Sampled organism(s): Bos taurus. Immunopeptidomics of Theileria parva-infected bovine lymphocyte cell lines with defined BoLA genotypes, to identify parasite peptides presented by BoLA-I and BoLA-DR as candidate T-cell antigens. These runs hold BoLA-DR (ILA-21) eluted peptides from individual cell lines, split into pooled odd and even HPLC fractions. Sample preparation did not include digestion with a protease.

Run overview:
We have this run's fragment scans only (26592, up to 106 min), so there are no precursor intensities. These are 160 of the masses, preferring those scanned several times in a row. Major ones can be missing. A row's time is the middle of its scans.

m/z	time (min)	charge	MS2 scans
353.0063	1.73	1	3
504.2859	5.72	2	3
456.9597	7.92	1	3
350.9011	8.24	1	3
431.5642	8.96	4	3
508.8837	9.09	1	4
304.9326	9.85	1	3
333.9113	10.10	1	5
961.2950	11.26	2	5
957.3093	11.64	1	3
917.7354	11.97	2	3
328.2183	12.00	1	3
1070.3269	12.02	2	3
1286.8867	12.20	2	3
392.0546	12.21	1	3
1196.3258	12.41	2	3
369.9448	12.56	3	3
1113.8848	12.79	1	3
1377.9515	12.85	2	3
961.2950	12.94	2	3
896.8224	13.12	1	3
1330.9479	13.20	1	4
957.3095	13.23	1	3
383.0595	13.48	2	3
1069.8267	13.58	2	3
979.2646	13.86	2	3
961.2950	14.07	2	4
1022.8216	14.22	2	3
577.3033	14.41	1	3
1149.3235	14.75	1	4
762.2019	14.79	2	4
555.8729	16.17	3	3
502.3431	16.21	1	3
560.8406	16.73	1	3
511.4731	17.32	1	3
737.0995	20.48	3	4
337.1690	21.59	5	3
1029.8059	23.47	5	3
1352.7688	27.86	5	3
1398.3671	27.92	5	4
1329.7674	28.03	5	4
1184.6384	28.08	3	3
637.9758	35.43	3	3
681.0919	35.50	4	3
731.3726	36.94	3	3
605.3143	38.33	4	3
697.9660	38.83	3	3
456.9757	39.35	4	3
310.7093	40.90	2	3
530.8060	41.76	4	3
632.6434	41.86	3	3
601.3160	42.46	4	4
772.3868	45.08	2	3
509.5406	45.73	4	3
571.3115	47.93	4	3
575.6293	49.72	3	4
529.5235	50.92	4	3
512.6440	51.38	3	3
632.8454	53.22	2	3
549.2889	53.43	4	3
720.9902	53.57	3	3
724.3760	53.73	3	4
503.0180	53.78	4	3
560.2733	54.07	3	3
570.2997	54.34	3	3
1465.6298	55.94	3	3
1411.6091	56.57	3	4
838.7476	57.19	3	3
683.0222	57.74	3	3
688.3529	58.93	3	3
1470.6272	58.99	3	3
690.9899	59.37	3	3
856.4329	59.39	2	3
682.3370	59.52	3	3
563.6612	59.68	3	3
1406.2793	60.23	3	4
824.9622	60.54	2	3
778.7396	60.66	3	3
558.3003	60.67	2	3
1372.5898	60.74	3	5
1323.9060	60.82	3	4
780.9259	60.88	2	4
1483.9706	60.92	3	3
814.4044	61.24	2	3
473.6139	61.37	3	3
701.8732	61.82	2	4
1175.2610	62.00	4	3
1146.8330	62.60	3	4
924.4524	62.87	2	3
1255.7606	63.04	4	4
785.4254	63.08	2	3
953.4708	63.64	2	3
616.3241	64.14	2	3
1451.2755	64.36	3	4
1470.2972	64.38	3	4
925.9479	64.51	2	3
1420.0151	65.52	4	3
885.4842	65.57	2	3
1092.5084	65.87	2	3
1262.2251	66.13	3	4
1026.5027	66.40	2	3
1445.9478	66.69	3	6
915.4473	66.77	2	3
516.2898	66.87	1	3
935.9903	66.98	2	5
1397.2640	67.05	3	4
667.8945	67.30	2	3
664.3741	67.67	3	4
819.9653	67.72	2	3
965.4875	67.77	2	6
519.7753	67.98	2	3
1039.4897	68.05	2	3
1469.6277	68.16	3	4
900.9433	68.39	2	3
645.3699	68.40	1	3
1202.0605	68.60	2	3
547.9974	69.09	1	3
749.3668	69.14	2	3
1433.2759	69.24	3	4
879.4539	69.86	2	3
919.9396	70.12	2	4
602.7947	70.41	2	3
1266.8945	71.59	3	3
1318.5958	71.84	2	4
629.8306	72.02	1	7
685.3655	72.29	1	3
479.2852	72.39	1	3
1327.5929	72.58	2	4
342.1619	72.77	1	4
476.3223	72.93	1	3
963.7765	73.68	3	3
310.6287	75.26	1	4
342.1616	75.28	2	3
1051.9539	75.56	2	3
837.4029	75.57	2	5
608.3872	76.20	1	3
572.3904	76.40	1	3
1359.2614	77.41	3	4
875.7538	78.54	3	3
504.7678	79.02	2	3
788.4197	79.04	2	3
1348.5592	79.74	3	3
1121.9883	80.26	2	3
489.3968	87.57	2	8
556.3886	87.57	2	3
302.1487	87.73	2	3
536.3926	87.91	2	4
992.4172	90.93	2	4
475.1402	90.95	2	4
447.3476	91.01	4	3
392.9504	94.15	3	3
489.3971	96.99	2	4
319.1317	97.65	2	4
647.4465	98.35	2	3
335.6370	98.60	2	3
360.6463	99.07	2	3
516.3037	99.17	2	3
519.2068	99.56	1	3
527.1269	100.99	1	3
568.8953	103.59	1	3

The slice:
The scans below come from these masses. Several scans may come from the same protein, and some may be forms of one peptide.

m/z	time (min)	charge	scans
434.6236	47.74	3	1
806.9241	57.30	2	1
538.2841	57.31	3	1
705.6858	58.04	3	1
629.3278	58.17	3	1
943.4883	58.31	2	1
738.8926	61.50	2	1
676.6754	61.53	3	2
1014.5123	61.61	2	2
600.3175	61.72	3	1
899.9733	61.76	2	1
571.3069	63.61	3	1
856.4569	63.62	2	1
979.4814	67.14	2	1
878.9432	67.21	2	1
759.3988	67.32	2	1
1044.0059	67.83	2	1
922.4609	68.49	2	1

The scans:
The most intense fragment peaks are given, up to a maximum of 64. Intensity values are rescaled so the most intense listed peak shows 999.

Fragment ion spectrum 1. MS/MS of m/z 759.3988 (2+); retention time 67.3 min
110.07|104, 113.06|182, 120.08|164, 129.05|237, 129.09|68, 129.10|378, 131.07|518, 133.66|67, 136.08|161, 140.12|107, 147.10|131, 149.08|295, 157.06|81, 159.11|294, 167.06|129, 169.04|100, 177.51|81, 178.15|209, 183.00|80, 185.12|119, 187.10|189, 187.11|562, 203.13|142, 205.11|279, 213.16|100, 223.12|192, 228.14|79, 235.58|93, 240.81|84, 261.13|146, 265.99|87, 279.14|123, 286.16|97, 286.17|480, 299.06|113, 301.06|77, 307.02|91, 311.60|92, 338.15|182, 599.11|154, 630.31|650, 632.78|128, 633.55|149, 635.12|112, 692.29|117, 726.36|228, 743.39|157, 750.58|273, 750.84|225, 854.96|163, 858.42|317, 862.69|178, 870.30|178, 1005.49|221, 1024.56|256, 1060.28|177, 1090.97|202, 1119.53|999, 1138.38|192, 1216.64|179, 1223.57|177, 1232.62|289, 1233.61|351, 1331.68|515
First choice: SVVINFDLPVDKDG
Est. probability: 0.99
From: ATP-dependent RNA helicase DDX19A (DDX19A, Q3ZBV2)
Annotation: 120.08 is imm(F) | 159.11 is a2 | 187.11 is b2 | 286.17 is b3 | 630.31 is y6 | 726.36 is y7-NH3 | 743.39 is y7 | 858.42 is y8 | 1005.49 is y9 | 1119.53 is y10 | 1232.62 is y11 | 1331.68 is y12

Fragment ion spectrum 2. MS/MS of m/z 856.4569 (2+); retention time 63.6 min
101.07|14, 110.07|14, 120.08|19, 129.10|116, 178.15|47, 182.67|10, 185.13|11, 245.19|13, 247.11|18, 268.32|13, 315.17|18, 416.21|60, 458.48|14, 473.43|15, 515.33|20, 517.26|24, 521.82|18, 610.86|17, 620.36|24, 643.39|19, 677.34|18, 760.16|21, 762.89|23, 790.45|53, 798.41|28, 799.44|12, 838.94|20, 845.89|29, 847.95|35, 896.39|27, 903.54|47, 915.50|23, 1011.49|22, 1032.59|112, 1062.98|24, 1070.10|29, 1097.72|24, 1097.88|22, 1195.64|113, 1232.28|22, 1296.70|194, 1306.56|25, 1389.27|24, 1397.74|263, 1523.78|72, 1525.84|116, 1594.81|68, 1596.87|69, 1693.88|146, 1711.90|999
First choice: DAKTTYEIFQRGLAV
Est. probability: 0.99
From: Long-chain-fatty-acid--CoA ligase (ACSL5, A0AAA9U1A1)
Annotation: 101.07 is imm(Q) | 120.08 is imm(F) | 185.13 is int(LA) | 315.17 is b3 | 416.21 is b4 | 515.33 is y5 | 517.26 is b5 | 643.39 is y6 | 677.34 is b11++ | 790.45 is y7 | 847.95 is parent-NH3++ | 903.54 is y8 | 1032.59 is y9 | 1195.64 is y10 | 1296.70 is y11 | 1397.74 is y12 | 1523.78 is b13 | 1525.84 is y13 | 1594.81 is b14 | 1596.87 is y14 | 1711.90 is parent

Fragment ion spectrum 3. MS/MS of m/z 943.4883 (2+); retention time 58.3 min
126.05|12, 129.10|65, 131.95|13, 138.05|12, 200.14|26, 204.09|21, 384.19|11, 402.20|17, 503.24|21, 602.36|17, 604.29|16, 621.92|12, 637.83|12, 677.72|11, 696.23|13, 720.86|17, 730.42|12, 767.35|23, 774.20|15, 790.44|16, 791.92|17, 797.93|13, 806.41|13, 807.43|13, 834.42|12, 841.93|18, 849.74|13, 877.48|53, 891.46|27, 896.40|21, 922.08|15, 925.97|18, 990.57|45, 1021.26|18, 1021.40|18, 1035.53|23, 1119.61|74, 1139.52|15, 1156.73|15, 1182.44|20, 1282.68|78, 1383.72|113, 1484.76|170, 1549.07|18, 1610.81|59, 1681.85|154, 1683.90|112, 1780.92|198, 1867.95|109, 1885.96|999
First choice: SDAKTTYEIFQRGLAVS
Est. probability: 0.99
From: Long-chain-fatty-acid--CoA ligase (ACSL5, A0AAA9U1A1)
Annotation: 200.14 is int(AK) | 384.19 is b4-H2O | 402.20 is b4 | 503.24 is b5 | 602.36 is y6 | 604.29 is b6 | 720.86 is b12++ | 730.42 is y7 | 767.35 is b7 | 797.93 is y14-H2O++ | 877.48 is y8 | 896.40 is b8 | 990.57 is y9 | 1119.61 is y10 | 1139.52 is b10-NH3 | 1282.68 is y11 | 1383.72 is y12 | 1484.76 is y13 | 1610.81 is b14 | 1681.85 is b15 | 1683.90 is y15 | 1780.92 is b16 | 1885.96 is parent

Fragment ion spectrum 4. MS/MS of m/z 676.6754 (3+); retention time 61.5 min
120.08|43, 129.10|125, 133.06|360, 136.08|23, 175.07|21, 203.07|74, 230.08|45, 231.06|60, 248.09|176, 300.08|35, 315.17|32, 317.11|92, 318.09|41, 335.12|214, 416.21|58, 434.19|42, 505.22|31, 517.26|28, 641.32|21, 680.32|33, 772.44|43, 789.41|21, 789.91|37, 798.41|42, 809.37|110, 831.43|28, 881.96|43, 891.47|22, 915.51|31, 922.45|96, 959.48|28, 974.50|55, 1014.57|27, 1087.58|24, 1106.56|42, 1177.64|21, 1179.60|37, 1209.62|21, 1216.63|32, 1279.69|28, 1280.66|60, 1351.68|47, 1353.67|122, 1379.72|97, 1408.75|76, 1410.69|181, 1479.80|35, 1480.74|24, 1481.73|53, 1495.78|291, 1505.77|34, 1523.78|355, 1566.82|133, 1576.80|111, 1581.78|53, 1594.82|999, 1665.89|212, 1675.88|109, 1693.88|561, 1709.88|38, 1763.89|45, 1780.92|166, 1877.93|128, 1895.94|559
Against scan 2, the neutral mass is about 316.11 Da heavier. Shared peaks include scan 2's b3, b4, b5, b13 and b14. Moved by the same mass: scan 2's y5 to 831.43 (y8 here), y6 to 959.48 (y9 here), y7 to 1106.56 (y10 here).
First choice: DAKTTYEIFQRGLAVSDN
Est. probability: 0.99
From: Long-chain-fatty-acid--CoA ligase (ACSL5, A0AAA9U1A1)
Annotation: 120.08 is imm(F) | 133.06 is y1 | 136.08 is imm(Y) | 175.07 is int(SD-CO) | 203.07 is int(SD) | 230.08 is y2-H2O | 231.06 is y2-NH3 | 248.09 is y2 | 315.17 is b3 | 317.11 is y3-H2O | 318.09 is y3-NH3 | 335.12 is y3 | 416.21 is b4 | 434.19 is y4 | 505.22 is y5 | 517.26 is b5 | 680.32 is b6 | 809.37 is b7 | 831.43 is y8 | 881.96 is b16-H2O++ | 922.45 is b8 | 959.48 is y9 | 1106.56 is y10 | 1353.67 is b11 | 1410.69 is b12 | 1495.78 is a13 | 1505.77 is b13-H2O | 1523.78 is b13 | 1566.82 is a14 | 1576.80 is b14-H2O | 1594.82 is b14 | 1665.89 is a15 | 1675.88 is b15-H2O | 1693.88 is b15 | 1763.89 is b16-NH3 | 1780.92 is b16 | 1877.93 is b17-H2O | 1895.94 is b17

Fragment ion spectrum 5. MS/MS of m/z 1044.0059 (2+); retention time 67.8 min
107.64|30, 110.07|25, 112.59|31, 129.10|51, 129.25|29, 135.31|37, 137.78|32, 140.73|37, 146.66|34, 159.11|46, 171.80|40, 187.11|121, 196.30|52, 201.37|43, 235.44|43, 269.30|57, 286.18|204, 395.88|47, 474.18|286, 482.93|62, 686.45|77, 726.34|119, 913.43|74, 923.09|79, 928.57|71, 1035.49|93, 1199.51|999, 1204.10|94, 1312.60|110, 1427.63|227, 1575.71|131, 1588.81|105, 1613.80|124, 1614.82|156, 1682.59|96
Compared with scan 1, this peptide measures about 569.21 Da heavier. Recurring here: scan 1's b2 and b3. Moved by the same mass: that scan's y6 to 1199.51 (y11 here), y7 to 1312.60 (y12 here), y8 to 1427.63 (y13 here).
First choice: SVVINFDLPVDKDGNPDNE
Est. probability: 0.90
From: ATP-dependent RNA helicase DDX19A (DDX19A, Q3ZBV2)
Annotation: 159.11 is a2 | 187.11 is b2 | 286.18 is b3 | 474.18 is y4 | 1035.49 is parent-NH3++ | 1199.51 is y11 | 1312.60 is y12 | 1427.63 is y13 | 1613.80 is b15 | 1614.82 is b15 isotope

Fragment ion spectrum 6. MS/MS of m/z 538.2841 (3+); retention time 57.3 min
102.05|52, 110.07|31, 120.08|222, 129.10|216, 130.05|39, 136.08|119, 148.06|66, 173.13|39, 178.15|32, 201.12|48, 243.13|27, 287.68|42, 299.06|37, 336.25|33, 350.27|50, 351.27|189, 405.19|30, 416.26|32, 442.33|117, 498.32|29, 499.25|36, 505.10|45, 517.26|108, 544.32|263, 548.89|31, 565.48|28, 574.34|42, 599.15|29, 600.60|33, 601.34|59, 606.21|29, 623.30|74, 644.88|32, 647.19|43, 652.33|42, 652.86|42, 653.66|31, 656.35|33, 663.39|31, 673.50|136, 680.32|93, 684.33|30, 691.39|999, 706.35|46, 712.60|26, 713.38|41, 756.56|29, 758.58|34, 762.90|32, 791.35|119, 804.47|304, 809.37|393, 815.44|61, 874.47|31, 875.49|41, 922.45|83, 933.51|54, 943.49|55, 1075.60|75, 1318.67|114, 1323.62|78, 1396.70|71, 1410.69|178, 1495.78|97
Relative to scan 2, this peptide measures about 99.07 Da lighter. Shared peaks include that scan's b5. Moved by the same mass: scan 2's y5 to 416.26 (y4 here), y6 to 544.32 (y5 here), y7 to 691.39 (y6 here), y8 to 804.47 (y7 here), y9 to 933.51 (y8 here).
First choice: DAKTTYEIFQRGLA
Est. probability: 0.99
From: Long-chain-fatty-acid--CoA ligase (ACSL5, A0AAA9U1A1)
Annotation: 102.05 is imm(E) | 120.08 is imm(F) | 136.08 is imm(Y) | 243.13 is int(EI) | 405.19 is b7++ | 416.26 is y4 | 499.25 is b5-H2O | 517.26 is b5 | 544.32 is y5 | 652.33 is a6 | 680.32 is b6 | 691.39 is y6 | 791.35 is b7-H2O | 804.47 is y7 | 809.37 is b7 | 922.45 is b8 | 933.51 is y8 | 1410.69 is b12

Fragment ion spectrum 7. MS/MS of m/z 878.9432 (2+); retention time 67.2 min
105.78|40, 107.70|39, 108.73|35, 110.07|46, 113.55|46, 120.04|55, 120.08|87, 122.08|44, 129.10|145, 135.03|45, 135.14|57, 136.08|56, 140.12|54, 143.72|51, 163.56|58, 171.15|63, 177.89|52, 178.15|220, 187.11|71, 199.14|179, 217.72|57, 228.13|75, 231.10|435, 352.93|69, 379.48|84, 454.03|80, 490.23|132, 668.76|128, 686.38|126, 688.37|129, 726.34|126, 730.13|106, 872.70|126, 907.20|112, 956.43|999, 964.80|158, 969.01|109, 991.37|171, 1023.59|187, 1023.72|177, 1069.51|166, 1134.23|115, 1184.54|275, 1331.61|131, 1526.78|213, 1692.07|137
First choice: VVINFDLPVDKDGNPD
Est. probability: 0.90
From: ATP-dependent RNA helicase DDX19A (DDX19A, Q3ZBV2)
Annotation: 120.08 is imm(F) | 171.15 is a2 | 199.14 is b2 | 228.13 is int(IN) | 231.10 is y2 | 490.23 is int(INFD) | 688.37 is b6 | 956.43 is y9 | 1069.51 is y10 | 1184.54 is y11 | 1331.61 is y12 | 1526.78 is b14

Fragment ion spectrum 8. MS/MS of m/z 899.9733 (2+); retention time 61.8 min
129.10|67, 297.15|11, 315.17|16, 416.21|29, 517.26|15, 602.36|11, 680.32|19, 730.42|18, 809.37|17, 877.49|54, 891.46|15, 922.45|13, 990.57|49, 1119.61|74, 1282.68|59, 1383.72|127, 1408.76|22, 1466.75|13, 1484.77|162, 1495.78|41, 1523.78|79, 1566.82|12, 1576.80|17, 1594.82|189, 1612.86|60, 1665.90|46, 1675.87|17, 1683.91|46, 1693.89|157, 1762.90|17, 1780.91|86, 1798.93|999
Against scan 3, the neutral mass is about 87.03 Da lighter. The peaks in common include scan 3's y7, y8, y9, y10, y11, y12, y13 and y15. Moved by the same mass: scan 3's b4 to 315.17 (b3 here), b5 to 416.21 (b4 here), b6 to 517.26 (b5 here), b7 to 680.32 (b6 here), b8 to 809.37 (b7 here).
First choice: DAKTTYEIFQRGLAVS
Est. probability: 0.99
From: Long-chain-fatty-acid--CoA ligase (ACSL5, A0AAA9U1A1)
Annotation: 297.15 is b3-H2O | 315.17 is b3 | 416.21 is b4 | 517.26 is b5 | 602.36 is y6 | 680.32 is b6 | 730.42 is y7 | 809.37 is b7 | 877.49 is y8 | 891.46 is parent-NH3++ | 922.45 is b8 | 990.57 is y9 | 1119.61 is y10 | 1282.68 is y11 | 1383.72 is y12 | 1466.75 is y13-H2O | 1484.77 is y13 | 1495.78 is a13 | 1523.78 is b13 | 1566.82 is a14 | 1576.80 is b14-H2O | 1594.82 is b14 | 1612.86 is y14 | 1665.90 is y15-H2O | 1675.87 is b15-H2O | 1683.91 is y15 | 1693.89 is b15 | 1798.93 is parent

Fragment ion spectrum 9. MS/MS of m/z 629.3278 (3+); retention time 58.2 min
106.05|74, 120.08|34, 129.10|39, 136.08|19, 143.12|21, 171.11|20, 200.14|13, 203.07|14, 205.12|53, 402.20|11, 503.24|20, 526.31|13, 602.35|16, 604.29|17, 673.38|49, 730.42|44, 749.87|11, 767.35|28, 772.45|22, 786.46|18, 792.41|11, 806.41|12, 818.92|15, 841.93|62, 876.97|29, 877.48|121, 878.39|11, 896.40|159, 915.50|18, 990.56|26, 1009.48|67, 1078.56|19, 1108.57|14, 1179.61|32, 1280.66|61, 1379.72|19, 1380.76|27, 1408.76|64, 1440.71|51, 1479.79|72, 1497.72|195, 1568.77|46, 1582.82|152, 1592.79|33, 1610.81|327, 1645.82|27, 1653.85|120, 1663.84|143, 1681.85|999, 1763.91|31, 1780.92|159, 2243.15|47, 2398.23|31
The same neutral mass as scan 3, at another charge and at about the same time. Shared peaks include scan 3's b7, b8, b14, b15, b16, y7, y8 and y9.
First choice: SDAKTTYEIFQRGLAVS
Est. probability: 0.99
From: Long-chain-fatty-acid--CoA ligase (ACSL5, A0AAA9U1A1)
Annotation: 106.05 is y1 | 120.08 is imm(F) | 136.08 is imm(Y) | 143.12 is int(GL-CO) | 171.11 is int(GL) | 200.14 is int(AK) | 203.07 is b2 | 205.12 is y2 | 402.20 is b4 | 503.24 is b5 | 604.29 is b6 | 730.42 is y7 | 767.35 is b7 | 877.48 is y8 | 878.39 is b8-H2O | 896.40 is b8 | 990.56 is y9 | 1009.48 is b9 | 1440.71 is b12 | 1497.72 is b13 | 1582.82 is a14 | 1592.79 is b14-H2O | 1610.81 is b14 | 1653.85 is a15 | 1663.84 is b15-H2O | 1681.85 is b15 | 1780.92 is b16

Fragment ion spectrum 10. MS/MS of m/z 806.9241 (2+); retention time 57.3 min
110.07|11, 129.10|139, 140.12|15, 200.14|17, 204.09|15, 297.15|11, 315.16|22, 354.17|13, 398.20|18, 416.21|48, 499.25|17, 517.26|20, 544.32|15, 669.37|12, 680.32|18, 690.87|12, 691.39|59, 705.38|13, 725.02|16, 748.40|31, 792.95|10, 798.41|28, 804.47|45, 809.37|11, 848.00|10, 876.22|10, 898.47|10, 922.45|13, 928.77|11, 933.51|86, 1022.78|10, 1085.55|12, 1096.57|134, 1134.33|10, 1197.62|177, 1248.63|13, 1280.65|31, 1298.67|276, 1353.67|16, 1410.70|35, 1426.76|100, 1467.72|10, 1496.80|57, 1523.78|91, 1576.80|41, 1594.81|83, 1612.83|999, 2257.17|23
The same neutral mass as scan 6, at another charge and at about the same time. Shared peaks include that scan's b6, b7, b8, b12, y5, y6, y7 and y8.
First choice: DAKTTYEIFQRGLA
Est. probability: 0.99
From: Long-chain-fatty-acid--CoA ligase (ACSL5, A0AAA9U1A1)
Annotation: 200.14 is int(AK) | 297.15 is b3-H2O | 315.16 is b3 | 398.20 is b4-H2O | 416.21 is b4 | 499.25 is b5-H2O | 517.26 is b5 | 544.32 is y5 | 680.32 is b6 | 691.39 is y6 | 705.38 is y12-NH3++ | 798.41 is parent-NH3++ | 804.47 is y7 | 809.37 is b7 | 922.45 is b8 | 933.51 is y8 | 1096.57 is y9 | 1197.62 is y10 | 1280.65 is y11-H2O | 1298.67 is y11 | 1353.67 is b11 | 1410.70 is b12 | 1426.76 is y12 | 1523.78 is b13 | 1612.83 is parent

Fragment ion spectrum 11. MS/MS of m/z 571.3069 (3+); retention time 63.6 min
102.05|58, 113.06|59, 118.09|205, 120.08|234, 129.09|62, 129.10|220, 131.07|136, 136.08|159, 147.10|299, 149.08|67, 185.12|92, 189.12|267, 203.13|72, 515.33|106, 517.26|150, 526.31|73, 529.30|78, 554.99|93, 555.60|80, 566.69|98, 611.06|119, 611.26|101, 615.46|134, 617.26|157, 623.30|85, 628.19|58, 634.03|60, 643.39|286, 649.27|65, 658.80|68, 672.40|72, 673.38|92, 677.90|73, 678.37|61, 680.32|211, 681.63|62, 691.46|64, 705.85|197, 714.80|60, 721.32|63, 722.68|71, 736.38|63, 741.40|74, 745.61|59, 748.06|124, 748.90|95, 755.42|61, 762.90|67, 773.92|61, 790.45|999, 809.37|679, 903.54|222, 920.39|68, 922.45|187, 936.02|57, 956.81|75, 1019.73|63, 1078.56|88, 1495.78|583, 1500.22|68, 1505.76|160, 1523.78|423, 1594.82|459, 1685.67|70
The same neutral mass as scan 2, at another charge and at about the same time. Shared peaks include scan 2's b5, b13, b14, y5, y6, y7 and y8.
First choice: DAKTTYEIFQRGLAV
Est. probability: 0.99
From: Long-chain-fatty-acid--CoA ligase (ACSL5, A0AAA9U1A1)
Annotation: 102.05 is imm(E) | 118.09 is y1 | 120.08 is imm(F) | 136.08 is imm(Y) | 149.08 is b3-H2O++ | 189.12 is y2 | 515.33 is y5 | 517.26 is b5 | 643.39 is y6 | 680.32 is b6 | 705.85 is b12++ | 790.45 is y7 | 809.37 is b7 | 903.54 is y8 | 922.45 is b8 | 1495.78 is a13 | 1505.76 is b13-H2O | 1523.78 is b13 | 1594.82 is b14

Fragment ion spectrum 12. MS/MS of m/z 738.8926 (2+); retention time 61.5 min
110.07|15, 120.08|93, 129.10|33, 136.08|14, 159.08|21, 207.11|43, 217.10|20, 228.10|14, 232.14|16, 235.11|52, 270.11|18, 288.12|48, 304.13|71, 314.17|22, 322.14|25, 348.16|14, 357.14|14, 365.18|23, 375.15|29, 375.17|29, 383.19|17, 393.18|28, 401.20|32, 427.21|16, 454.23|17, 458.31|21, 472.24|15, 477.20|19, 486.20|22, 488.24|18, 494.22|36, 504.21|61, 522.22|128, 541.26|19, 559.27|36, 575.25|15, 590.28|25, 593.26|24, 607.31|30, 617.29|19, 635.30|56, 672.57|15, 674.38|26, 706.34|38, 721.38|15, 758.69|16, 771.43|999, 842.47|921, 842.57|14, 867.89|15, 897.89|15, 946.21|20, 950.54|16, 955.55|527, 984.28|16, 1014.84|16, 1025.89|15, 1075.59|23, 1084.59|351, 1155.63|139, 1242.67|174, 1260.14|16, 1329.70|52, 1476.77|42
First choice: FSSAEIAPSELLRG
Est. probability: 0.99
From: Leukocyte surface antigen CD47 (CD47, Q9N0K1)
Annotation: 120.08 is imm(F) | 159.08 is int(SA) | 207.11 is a2 | 217.10 is b2-H2O | 232.14 is y2 | 235.11 is b2 | 270.11 is int(SAE-H2O) | 288.12 is int(SAE) | 304.13 is b3-H2O | 314.17 is int(AEI) | 322.14 is b3 | 365.18 is a4 | 375.15 is int(SSAE) | 375.17 is b4-H2O | 393.18 is b4 | 401.20 is int(SAEI) | 427.21 is int(PSEL) | 458.31 is y4 | 494.22 is a5 | 504.21 is b5-H2O | 522.22 is b5 | 607.31 is a6 | 617.29 is b6-H2O | 635.30 is b6 | 674.38 is y6 | 706.34 is b7 | 771.43 is y7 | 842.47 is y8 | 955.55 is y9 | 1084.59 is y10 | 1155.63 is y11 | 1242.67 is y12 | 1329.70 is y13 | 1476.77 is parent

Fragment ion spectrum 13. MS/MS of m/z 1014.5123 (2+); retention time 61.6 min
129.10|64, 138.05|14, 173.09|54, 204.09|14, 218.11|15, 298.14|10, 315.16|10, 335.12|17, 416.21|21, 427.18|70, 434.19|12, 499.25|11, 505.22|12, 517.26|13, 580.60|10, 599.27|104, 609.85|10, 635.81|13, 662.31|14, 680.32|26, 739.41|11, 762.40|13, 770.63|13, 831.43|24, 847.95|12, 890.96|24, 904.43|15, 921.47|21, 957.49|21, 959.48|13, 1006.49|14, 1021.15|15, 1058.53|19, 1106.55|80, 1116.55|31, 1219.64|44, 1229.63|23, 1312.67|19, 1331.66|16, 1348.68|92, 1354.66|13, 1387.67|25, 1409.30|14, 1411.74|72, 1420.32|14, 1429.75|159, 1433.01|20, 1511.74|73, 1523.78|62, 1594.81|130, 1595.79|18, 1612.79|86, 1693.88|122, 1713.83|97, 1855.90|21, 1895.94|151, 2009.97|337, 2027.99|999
The same neutral mass as scan 4, at another charge and at about the same time. The peaks in common include scan 4's b15, b17, y3, y4, y5, y8, y9 and y10.
First choice: DAKTTYEIFQRGLAVSDN
Est. probability: 0.99
From: Long-chain-fatty-acid--CoA ligase (ACSL5, A0AAA9U1A1)
Annotation: 298.14 is b3-NH3 | 315.16 is b3 | 335.12 is y3 | 416.21 is b4 | 434.19 is y4 | 499.25 is b5-H2O | 505.22 is y5 | 517.26 is b5 | 662.31 is b6-H2O | 680.32 is b6 | 762.40 is b13++ | 831.43 is y8 | 890.96 is b16++ | 904.43 is b8-H2O | 921.47 is y16++ | 959.48 is y9 | 1106.55 is y10 | 1219.64 is y11 | 1331.66 is y12-NH3 | 1348.68 is y12 | 1511.74 is y13 | 1523.78 is b13 | 1594.81 is b14 | 1612.79 is y14 | 1693.88 is b15 | 1713.83 is y15 | 1895.94 is b17 | 2027.99 is parent

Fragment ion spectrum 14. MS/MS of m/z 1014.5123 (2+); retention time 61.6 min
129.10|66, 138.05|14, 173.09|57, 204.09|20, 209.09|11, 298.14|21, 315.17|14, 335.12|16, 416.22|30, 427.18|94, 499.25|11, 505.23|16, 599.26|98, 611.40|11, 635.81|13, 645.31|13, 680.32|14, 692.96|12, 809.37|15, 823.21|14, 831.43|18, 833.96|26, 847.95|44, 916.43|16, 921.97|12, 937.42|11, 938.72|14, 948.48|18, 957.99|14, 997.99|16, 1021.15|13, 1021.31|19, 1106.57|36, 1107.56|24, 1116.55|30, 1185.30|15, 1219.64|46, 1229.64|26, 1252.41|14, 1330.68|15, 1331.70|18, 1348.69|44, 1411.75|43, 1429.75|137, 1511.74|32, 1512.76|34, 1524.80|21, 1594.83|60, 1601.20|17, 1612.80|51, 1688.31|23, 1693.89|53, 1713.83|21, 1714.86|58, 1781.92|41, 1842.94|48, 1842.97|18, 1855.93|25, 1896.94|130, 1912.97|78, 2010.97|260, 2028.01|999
Same precursor as scan 13 and at about the same time. The peaks in common include scan 13's y5, y8, y10, y11, y12, y13, y14 and y15.
First choice: DAKTTYEIFQRGLAVSDN
Est. probability: 0.99
From: Long-chain-fatty-acid--CoA ligase (ACSL5, A0AAA9U1A1)
Annotation: 298.14 is b3-NH3 | 315.17 is b3 | 335.12 is y3 | 416.22 is b4 | 499.25 is b5-H2O | 505.23 is y5 | 680.32 is b6 | 809.37 is b7 | 831.43 is y8 | 948.48 is b17++ | 1106.57 is y10 | 1219.64 is y11 | 1330.68 is y12-H2O | 1348.69 is y12 | 1511.74 is y13 | 1594.83 is b14 | 1612.80 is y14 | 1693.89 is b15 | 1713.83 is y15 | 1912.97 is y17 | 2028.01 is parent

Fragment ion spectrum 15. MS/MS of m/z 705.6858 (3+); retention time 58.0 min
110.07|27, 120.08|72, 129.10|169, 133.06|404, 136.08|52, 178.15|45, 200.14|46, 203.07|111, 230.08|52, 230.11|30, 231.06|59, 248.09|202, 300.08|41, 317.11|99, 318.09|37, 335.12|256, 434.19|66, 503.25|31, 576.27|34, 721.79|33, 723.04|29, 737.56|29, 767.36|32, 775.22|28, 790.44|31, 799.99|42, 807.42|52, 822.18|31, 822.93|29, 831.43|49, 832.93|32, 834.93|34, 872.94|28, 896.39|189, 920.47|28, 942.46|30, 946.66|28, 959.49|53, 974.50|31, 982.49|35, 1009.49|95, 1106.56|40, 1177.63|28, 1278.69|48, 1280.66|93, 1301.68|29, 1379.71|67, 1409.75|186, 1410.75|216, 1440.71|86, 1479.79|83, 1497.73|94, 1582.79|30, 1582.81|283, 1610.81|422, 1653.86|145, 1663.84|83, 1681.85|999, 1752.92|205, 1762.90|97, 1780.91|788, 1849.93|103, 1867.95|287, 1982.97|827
Compared with scan 13, this peptide measures about 87.03 Da heavier. Shared peaks include scan 13's y3, y4, y8, y9 and y10. Moved by the same mass: that scan's b4 to 503.25 (b5 here), b6 to 767.36 (b7 here), b13 to 1610.81 (b14 here), b14 to 1681.85 (b15 here), b15 to 1780.91 (b16 here).
First choice: SDAKTTYEIFQRGLAVSDN
Est. probability: 0.99
From: Long-chain-fatty-acid--CoA ligase (ACSL5, A0AAA9U1A1)
Annotation: 120.08 is imm(F) | 133.06 is y1 | 136.08 is imm(Y) | 200.14 is int(AK) | 203.07 is b2 | 230.08 is y2-H2O | 231.06 is y2-NH3 | 248.09 is y2 | 317.11 is y3-H2O | 318.09 is y3-NH3 | 335.12 is y3 | 434.19 is y4 | 503.25 is b5 | 767.36 is b7 | 831.43 is y8 | 896.39 is b8 | 942.46 is y9-NH3 | 959.49 is y9 | 1009.49 is b9 | 1106.56 is y10 | 1440.71 is b12 | 1497.73 is b13 | 1582.81 is a14 | 1610.81 is b14 | 1653.86 is a15 | 1663.84 is b15-H2O | 1681.85 is b15 | 1752.92 is a16 | 1762.90 is b16-H2O | 1780.91 is b16 | 1849.93 is b17-H2O | 1867.95 is b17 | 1982.97 is b18

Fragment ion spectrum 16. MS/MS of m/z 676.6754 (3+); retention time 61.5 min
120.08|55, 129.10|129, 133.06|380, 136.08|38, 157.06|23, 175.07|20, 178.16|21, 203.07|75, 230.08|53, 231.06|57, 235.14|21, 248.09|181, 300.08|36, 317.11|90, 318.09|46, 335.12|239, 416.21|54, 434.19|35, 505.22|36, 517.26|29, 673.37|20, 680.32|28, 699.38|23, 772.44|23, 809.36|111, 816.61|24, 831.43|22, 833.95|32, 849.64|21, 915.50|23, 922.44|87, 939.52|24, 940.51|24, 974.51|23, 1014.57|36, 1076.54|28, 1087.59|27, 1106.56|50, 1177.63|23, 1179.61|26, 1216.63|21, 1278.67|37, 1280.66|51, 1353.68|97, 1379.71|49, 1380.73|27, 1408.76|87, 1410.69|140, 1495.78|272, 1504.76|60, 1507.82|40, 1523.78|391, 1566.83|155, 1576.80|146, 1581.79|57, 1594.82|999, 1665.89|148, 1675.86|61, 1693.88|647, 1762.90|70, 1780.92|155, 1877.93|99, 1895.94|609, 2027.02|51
Same precursor as scan 4 and at about the same time. Shared peaks include that scan's b17, y1, y2, y3, y4, y5, y8 and y10.
First choice: DAKTTYEIFQRGLAVSDN
Est. probability: 0.99
From: Long-chain-fatty-acid--CoA ligase (ACSL5, A0AAA9U1A1)
Annotation: 120.08 is imm(F) | 133.06 is y1 | 136.08 is imm(Y) | 175.07 is int(SD-CO) | 203.07 is int(SD) | 230.08 is y2-H2O | 231.06 is y2-NH3 | 248.09 is y2 | 317.11 is y3-H2O | 318.09 is y3-NH3 | 335.12 is y3 | 416.21 is b4 | 434.19 is y4 | 505.22 is y5 | 517.26 is b5 | 680.32 is b6 | 809.36 is b7 | 831.43 is y8 | 922.44 is b8 | 1106.56 is y10 | 1353.68 is b11 | 1410.69 is b12 | 1495.78 is a13 | 1523.78 is b13 | 1566.83 is a14 | 1576.80 is b14-H2O | 1594.82 is b14 | 1665.89 is a15 | 1675.86 is b15-H2O | 1693.88 is b15 | 1762.90 is b16-H2O | 1780.92 is b16 | 1877.93 is b17-H2O | 1895.94 is b17

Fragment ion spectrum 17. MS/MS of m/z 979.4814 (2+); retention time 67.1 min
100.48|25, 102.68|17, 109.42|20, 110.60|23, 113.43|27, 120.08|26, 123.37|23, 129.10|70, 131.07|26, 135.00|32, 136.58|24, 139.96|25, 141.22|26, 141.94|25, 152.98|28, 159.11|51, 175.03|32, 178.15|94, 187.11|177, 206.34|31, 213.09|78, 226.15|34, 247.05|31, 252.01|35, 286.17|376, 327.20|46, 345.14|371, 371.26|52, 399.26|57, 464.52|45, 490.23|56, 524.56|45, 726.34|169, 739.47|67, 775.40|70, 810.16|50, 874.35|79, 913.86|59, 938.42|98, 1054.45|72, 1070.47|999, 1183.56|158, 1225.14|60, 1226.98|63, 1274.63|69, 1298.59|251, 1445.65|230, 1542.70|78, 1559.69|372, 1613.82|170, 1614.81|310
Relative to scan 5, this peptide measures about 129.05 Da lighter. Shared peaks include that scan's b2, b3 and b15. Moved by the same mass: scan 5's y4 to 345.14 (y3 here), y11 to 1070.47 (y10 here), y12 to 1183.56 (y11 here), y13 to 1298.59 (y12 here).
First choice: SVVINFDLPVDKDGNPDN
Est. probability: 0.99
From: ATP-dependent RNA helicase DDX19A (DDX19A, Q3ZBV2)
Annotation: 120.08 is imm(F) | 159.11 is a2 | 187.11 is b2 | 213.09 is int(PD) | 286.17 is b3 | 327.20 is int(VIN) | 345.14 is y3 | 371.26 is a4 | 399.26 is b4 | 490.23 is int(INFD) | 775.40 is b7 | 874.35 is y8 | 1070.47 is y10 | 1183.56 is y11 | 1298.59 is y12 | 1445.65 is y13 | 1559.69 is y14 | 1613.82 is b15 | 1614.81 is b15 isotope

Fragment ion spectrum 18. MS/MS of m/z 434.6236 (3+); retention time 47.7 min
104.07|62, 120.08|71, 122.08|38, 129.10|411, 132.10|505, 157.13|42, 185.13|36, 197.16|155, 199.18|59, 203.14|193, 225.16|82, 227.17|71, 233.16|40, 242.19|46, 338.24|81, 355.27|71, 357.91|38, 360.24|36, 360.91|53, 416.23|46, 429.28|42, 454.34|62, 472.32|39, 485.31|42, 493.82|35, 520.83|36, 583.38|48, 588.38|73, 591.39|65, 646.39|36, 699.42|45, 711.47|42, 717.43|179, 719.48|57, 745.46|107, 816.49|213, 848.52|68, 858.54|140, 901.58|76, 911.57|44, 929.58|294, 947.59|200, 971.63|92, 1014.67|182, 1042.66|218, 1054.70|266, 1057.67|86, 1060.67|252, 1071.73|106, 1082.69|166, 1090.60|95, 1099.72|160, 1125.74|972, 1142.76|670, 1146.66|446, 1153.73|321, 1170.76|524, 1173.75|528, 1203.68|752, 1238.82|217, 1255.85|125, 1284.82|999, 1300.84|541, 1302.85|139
First choice: KLLVEKKFLAL
Est. probability: 0.99
From: E3 SUMO-protein ligase NSE2 (NSMCE2, Q32KY9)
Annotation: 120.08 is imm(F) | 132.10 is y1 | 185.13 is y2-H2O | 203.14 is y2 | 225.16 is b2-NH3 | 242.19 is b2 | 338.24 is b3-NH3 | 355.27 is b3 | 360.24 is y6++ | 454.34 is b4 | 485.31 is b8-NH3++ | 493.82 is b8++ | 583.38 is b5 | 591.39 is y5 | 711.47 is b6 | 719.48 is y6 | 848.52 is y7 | 929.58 is y8-H2O | 947.59 is y8 | 1042.66 is y9-H2O | 1060.67 is y9 | 1071.73 is a9 | 1082.69 is b9-NH3 | 1099.72 is b9 | 1142.76 is a10 | 1153.73 is b10-NH3 | 1170.76 is b10 | 1173.75 is y10

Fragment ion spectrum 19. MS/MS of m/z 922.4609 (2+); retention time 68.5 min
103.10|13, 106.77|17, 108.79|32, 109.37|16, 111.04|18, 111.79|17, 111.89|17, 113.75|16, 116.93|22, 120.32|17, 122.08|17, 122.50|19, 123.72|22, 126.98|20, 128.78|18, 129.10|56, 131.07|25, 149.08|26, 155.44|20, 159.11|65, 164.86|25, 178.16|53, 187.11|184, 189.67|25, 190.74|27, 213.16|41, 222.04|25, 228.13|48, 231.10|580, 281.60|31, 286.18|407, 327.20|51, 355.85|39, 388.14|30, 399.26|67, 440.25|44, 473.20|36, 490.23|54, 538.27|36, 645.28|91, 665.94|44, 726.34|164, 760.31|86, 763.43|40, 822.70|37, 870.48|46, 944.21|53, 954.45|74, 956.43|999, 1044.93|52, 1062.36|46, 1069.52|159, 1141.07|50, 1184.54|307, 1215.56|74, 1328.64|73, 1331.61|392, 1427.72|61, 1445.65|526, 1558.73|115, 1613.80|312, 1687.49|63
Relative to scan 7, this peptide measures about 87.04 Da heavier. The peaks in common include scan 7's y2, y9, y10, y11 and y12. Shifted by that mass: scan 7's b2 to 286.18 (b3 here), b14 to 1613.80 (b15 here).
First choice: SVVINFDLPVDKDGNPD
Est. probability: 0.99
From: ATP-dependent RNA helicase DDX19A (DDX19A, Q3ZBV2)
Annotation: 159.11 is a2 | 187.11 is b2 | 213.16 is int(VI) | 228.13 is int(IN) | 231.10 is y2 | 286.18 is b3 | 327.20 is int(VIN) | 399.26 is b4 | 440.25 is int(PVDK) | 490.23 is int(INFD) | 645.28 is y6 | 760.31 is y7 | 956.43 is y9 | 1069.52 is y10 | 1184.54 is y11 | 1331.61 is y12 | 1445.65 is y13 | 1558.73 is y14 | 1613.80 is b15

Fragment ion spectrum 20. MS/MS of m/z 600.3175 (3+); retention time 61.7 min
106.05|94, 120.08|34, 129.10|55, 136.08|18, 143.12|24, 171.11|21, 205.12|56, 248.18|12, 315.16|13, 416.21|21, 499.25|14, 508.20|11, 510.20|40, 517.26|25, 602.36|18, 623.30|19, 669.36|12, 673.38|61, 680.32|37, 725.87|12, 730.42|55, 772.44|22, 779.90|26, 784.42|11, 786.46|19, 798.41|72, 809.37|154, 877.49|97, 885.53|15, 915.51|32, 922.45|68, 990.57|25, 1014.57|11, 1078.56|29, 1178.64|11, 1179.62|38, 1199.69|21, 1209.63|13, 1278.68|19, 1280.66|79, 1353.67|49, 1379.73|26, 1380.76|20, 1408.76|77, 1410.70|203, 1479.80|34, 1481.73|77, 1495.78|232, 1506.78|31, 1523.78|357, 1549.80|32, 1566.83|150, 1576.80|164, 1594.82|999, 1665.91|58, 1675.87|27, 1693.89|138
The same neutral mass as scan 8, in a different charge state and at about the same time. The peaks in common include scan 8's b8, b13, b14, b15, y6, y7, y8 and y9.
First choice: DAKTTYEIFQRGLAVS
Est. probability: 0.99
From: Long-chain-fatty-acid--CoA ligase (ACSL5, A0AAA9U1A1)
Annotation: 106.05 is y1 | 120.08 is imm(F) | 136.08 is imm(Y) | 143.12 is int(GL-CO) | 171.11 is int(GL) | 205.12 is y2 | 315.16 is b3 | 416.21 is b4 | 499.25 is b5-H2O | 517.26 is b5 | 602.36 is y6 | 680.32 is b6 | 730.42 is y7 | 809.37 is b7 | 877.49 is y8 | 922.45 is b8 | 990.57 is y9 | 1353.67 is b11 | 1410.70 is b12 | 1495.78 is a13 | 1523.78 is b13 | 1566.83 is a14 | 1576.80 is b14-H2O | 1594.82 is b14 | 1675.87 is b15-H2O | 1693.89 is b15

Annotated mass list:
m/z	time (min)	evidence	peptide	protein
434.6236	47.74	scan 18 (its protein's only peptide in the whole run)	KLLVEKKFLAL	NSMCE2 (rests on one peptide)
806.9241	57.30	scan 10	DAKTTYEIFQRGLA	ACSL5
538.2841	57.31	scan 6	DAKTTYEIFQRGLA	ACSL5
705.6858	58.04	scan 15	SDAKTTYEIFQRGLAVSDN	ACSL5
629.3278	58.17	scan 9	SDAKTTYEIFQRGLAVS	ACSL5
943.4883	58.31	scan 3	SDAKTTYEIFQRGLAVS	ACSL5
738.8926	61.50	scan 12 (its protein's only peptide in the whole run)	FSSAEIAPSELLRG	CD47 (rests on one peptide)
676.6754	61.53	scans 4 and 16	DAKTTYEIFQRGLAVSDN	ACSL5
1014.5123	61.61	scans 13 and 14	DAKTTYEIFQRGLAVSDN	ACSL5
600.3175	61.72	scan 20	DAKTTYEIFQRGLAVS	ACSL5
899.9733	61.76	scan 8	DAKTTYEIFQRGLAVS	ACSL5
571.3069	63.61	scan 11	DAKTTYEIFQRGLAV	ACSL5
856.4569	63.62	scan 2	DAKTTYEIFQRGLAV	ACSL5
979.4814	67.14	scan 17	SVVINFDLPVDKDGNPDN	DDX19A
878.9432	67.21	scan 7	VVINFDLPVDKDGNPD	DDX19A
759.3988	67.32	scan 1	SVVINFDLPVDKDG	DDX19A
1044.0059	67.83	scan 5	SVVINFDLPVDKDGNPDNE	DDX19A
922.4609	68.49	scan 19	SVVINFDLPVDKDGNPD	DDX19A

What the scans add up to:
- Scans 1, 5, 7, 17 and 19: 5 peptides of ATP-dependent RNA helicase DDX19A (DDX19A, Q3ZBV2). These scans cover residues 402-420 of its 478 residues.
- Scans 2, 3, 4, 6, 8, 9, 10, 11, 13, 14, 15, 16 and 20: 6 peptides of Long-chain-fatty-acid--CoA ligase (ACSL5, A0AAA9U1A1). These scans cover residues 105-123 of its 716 residues.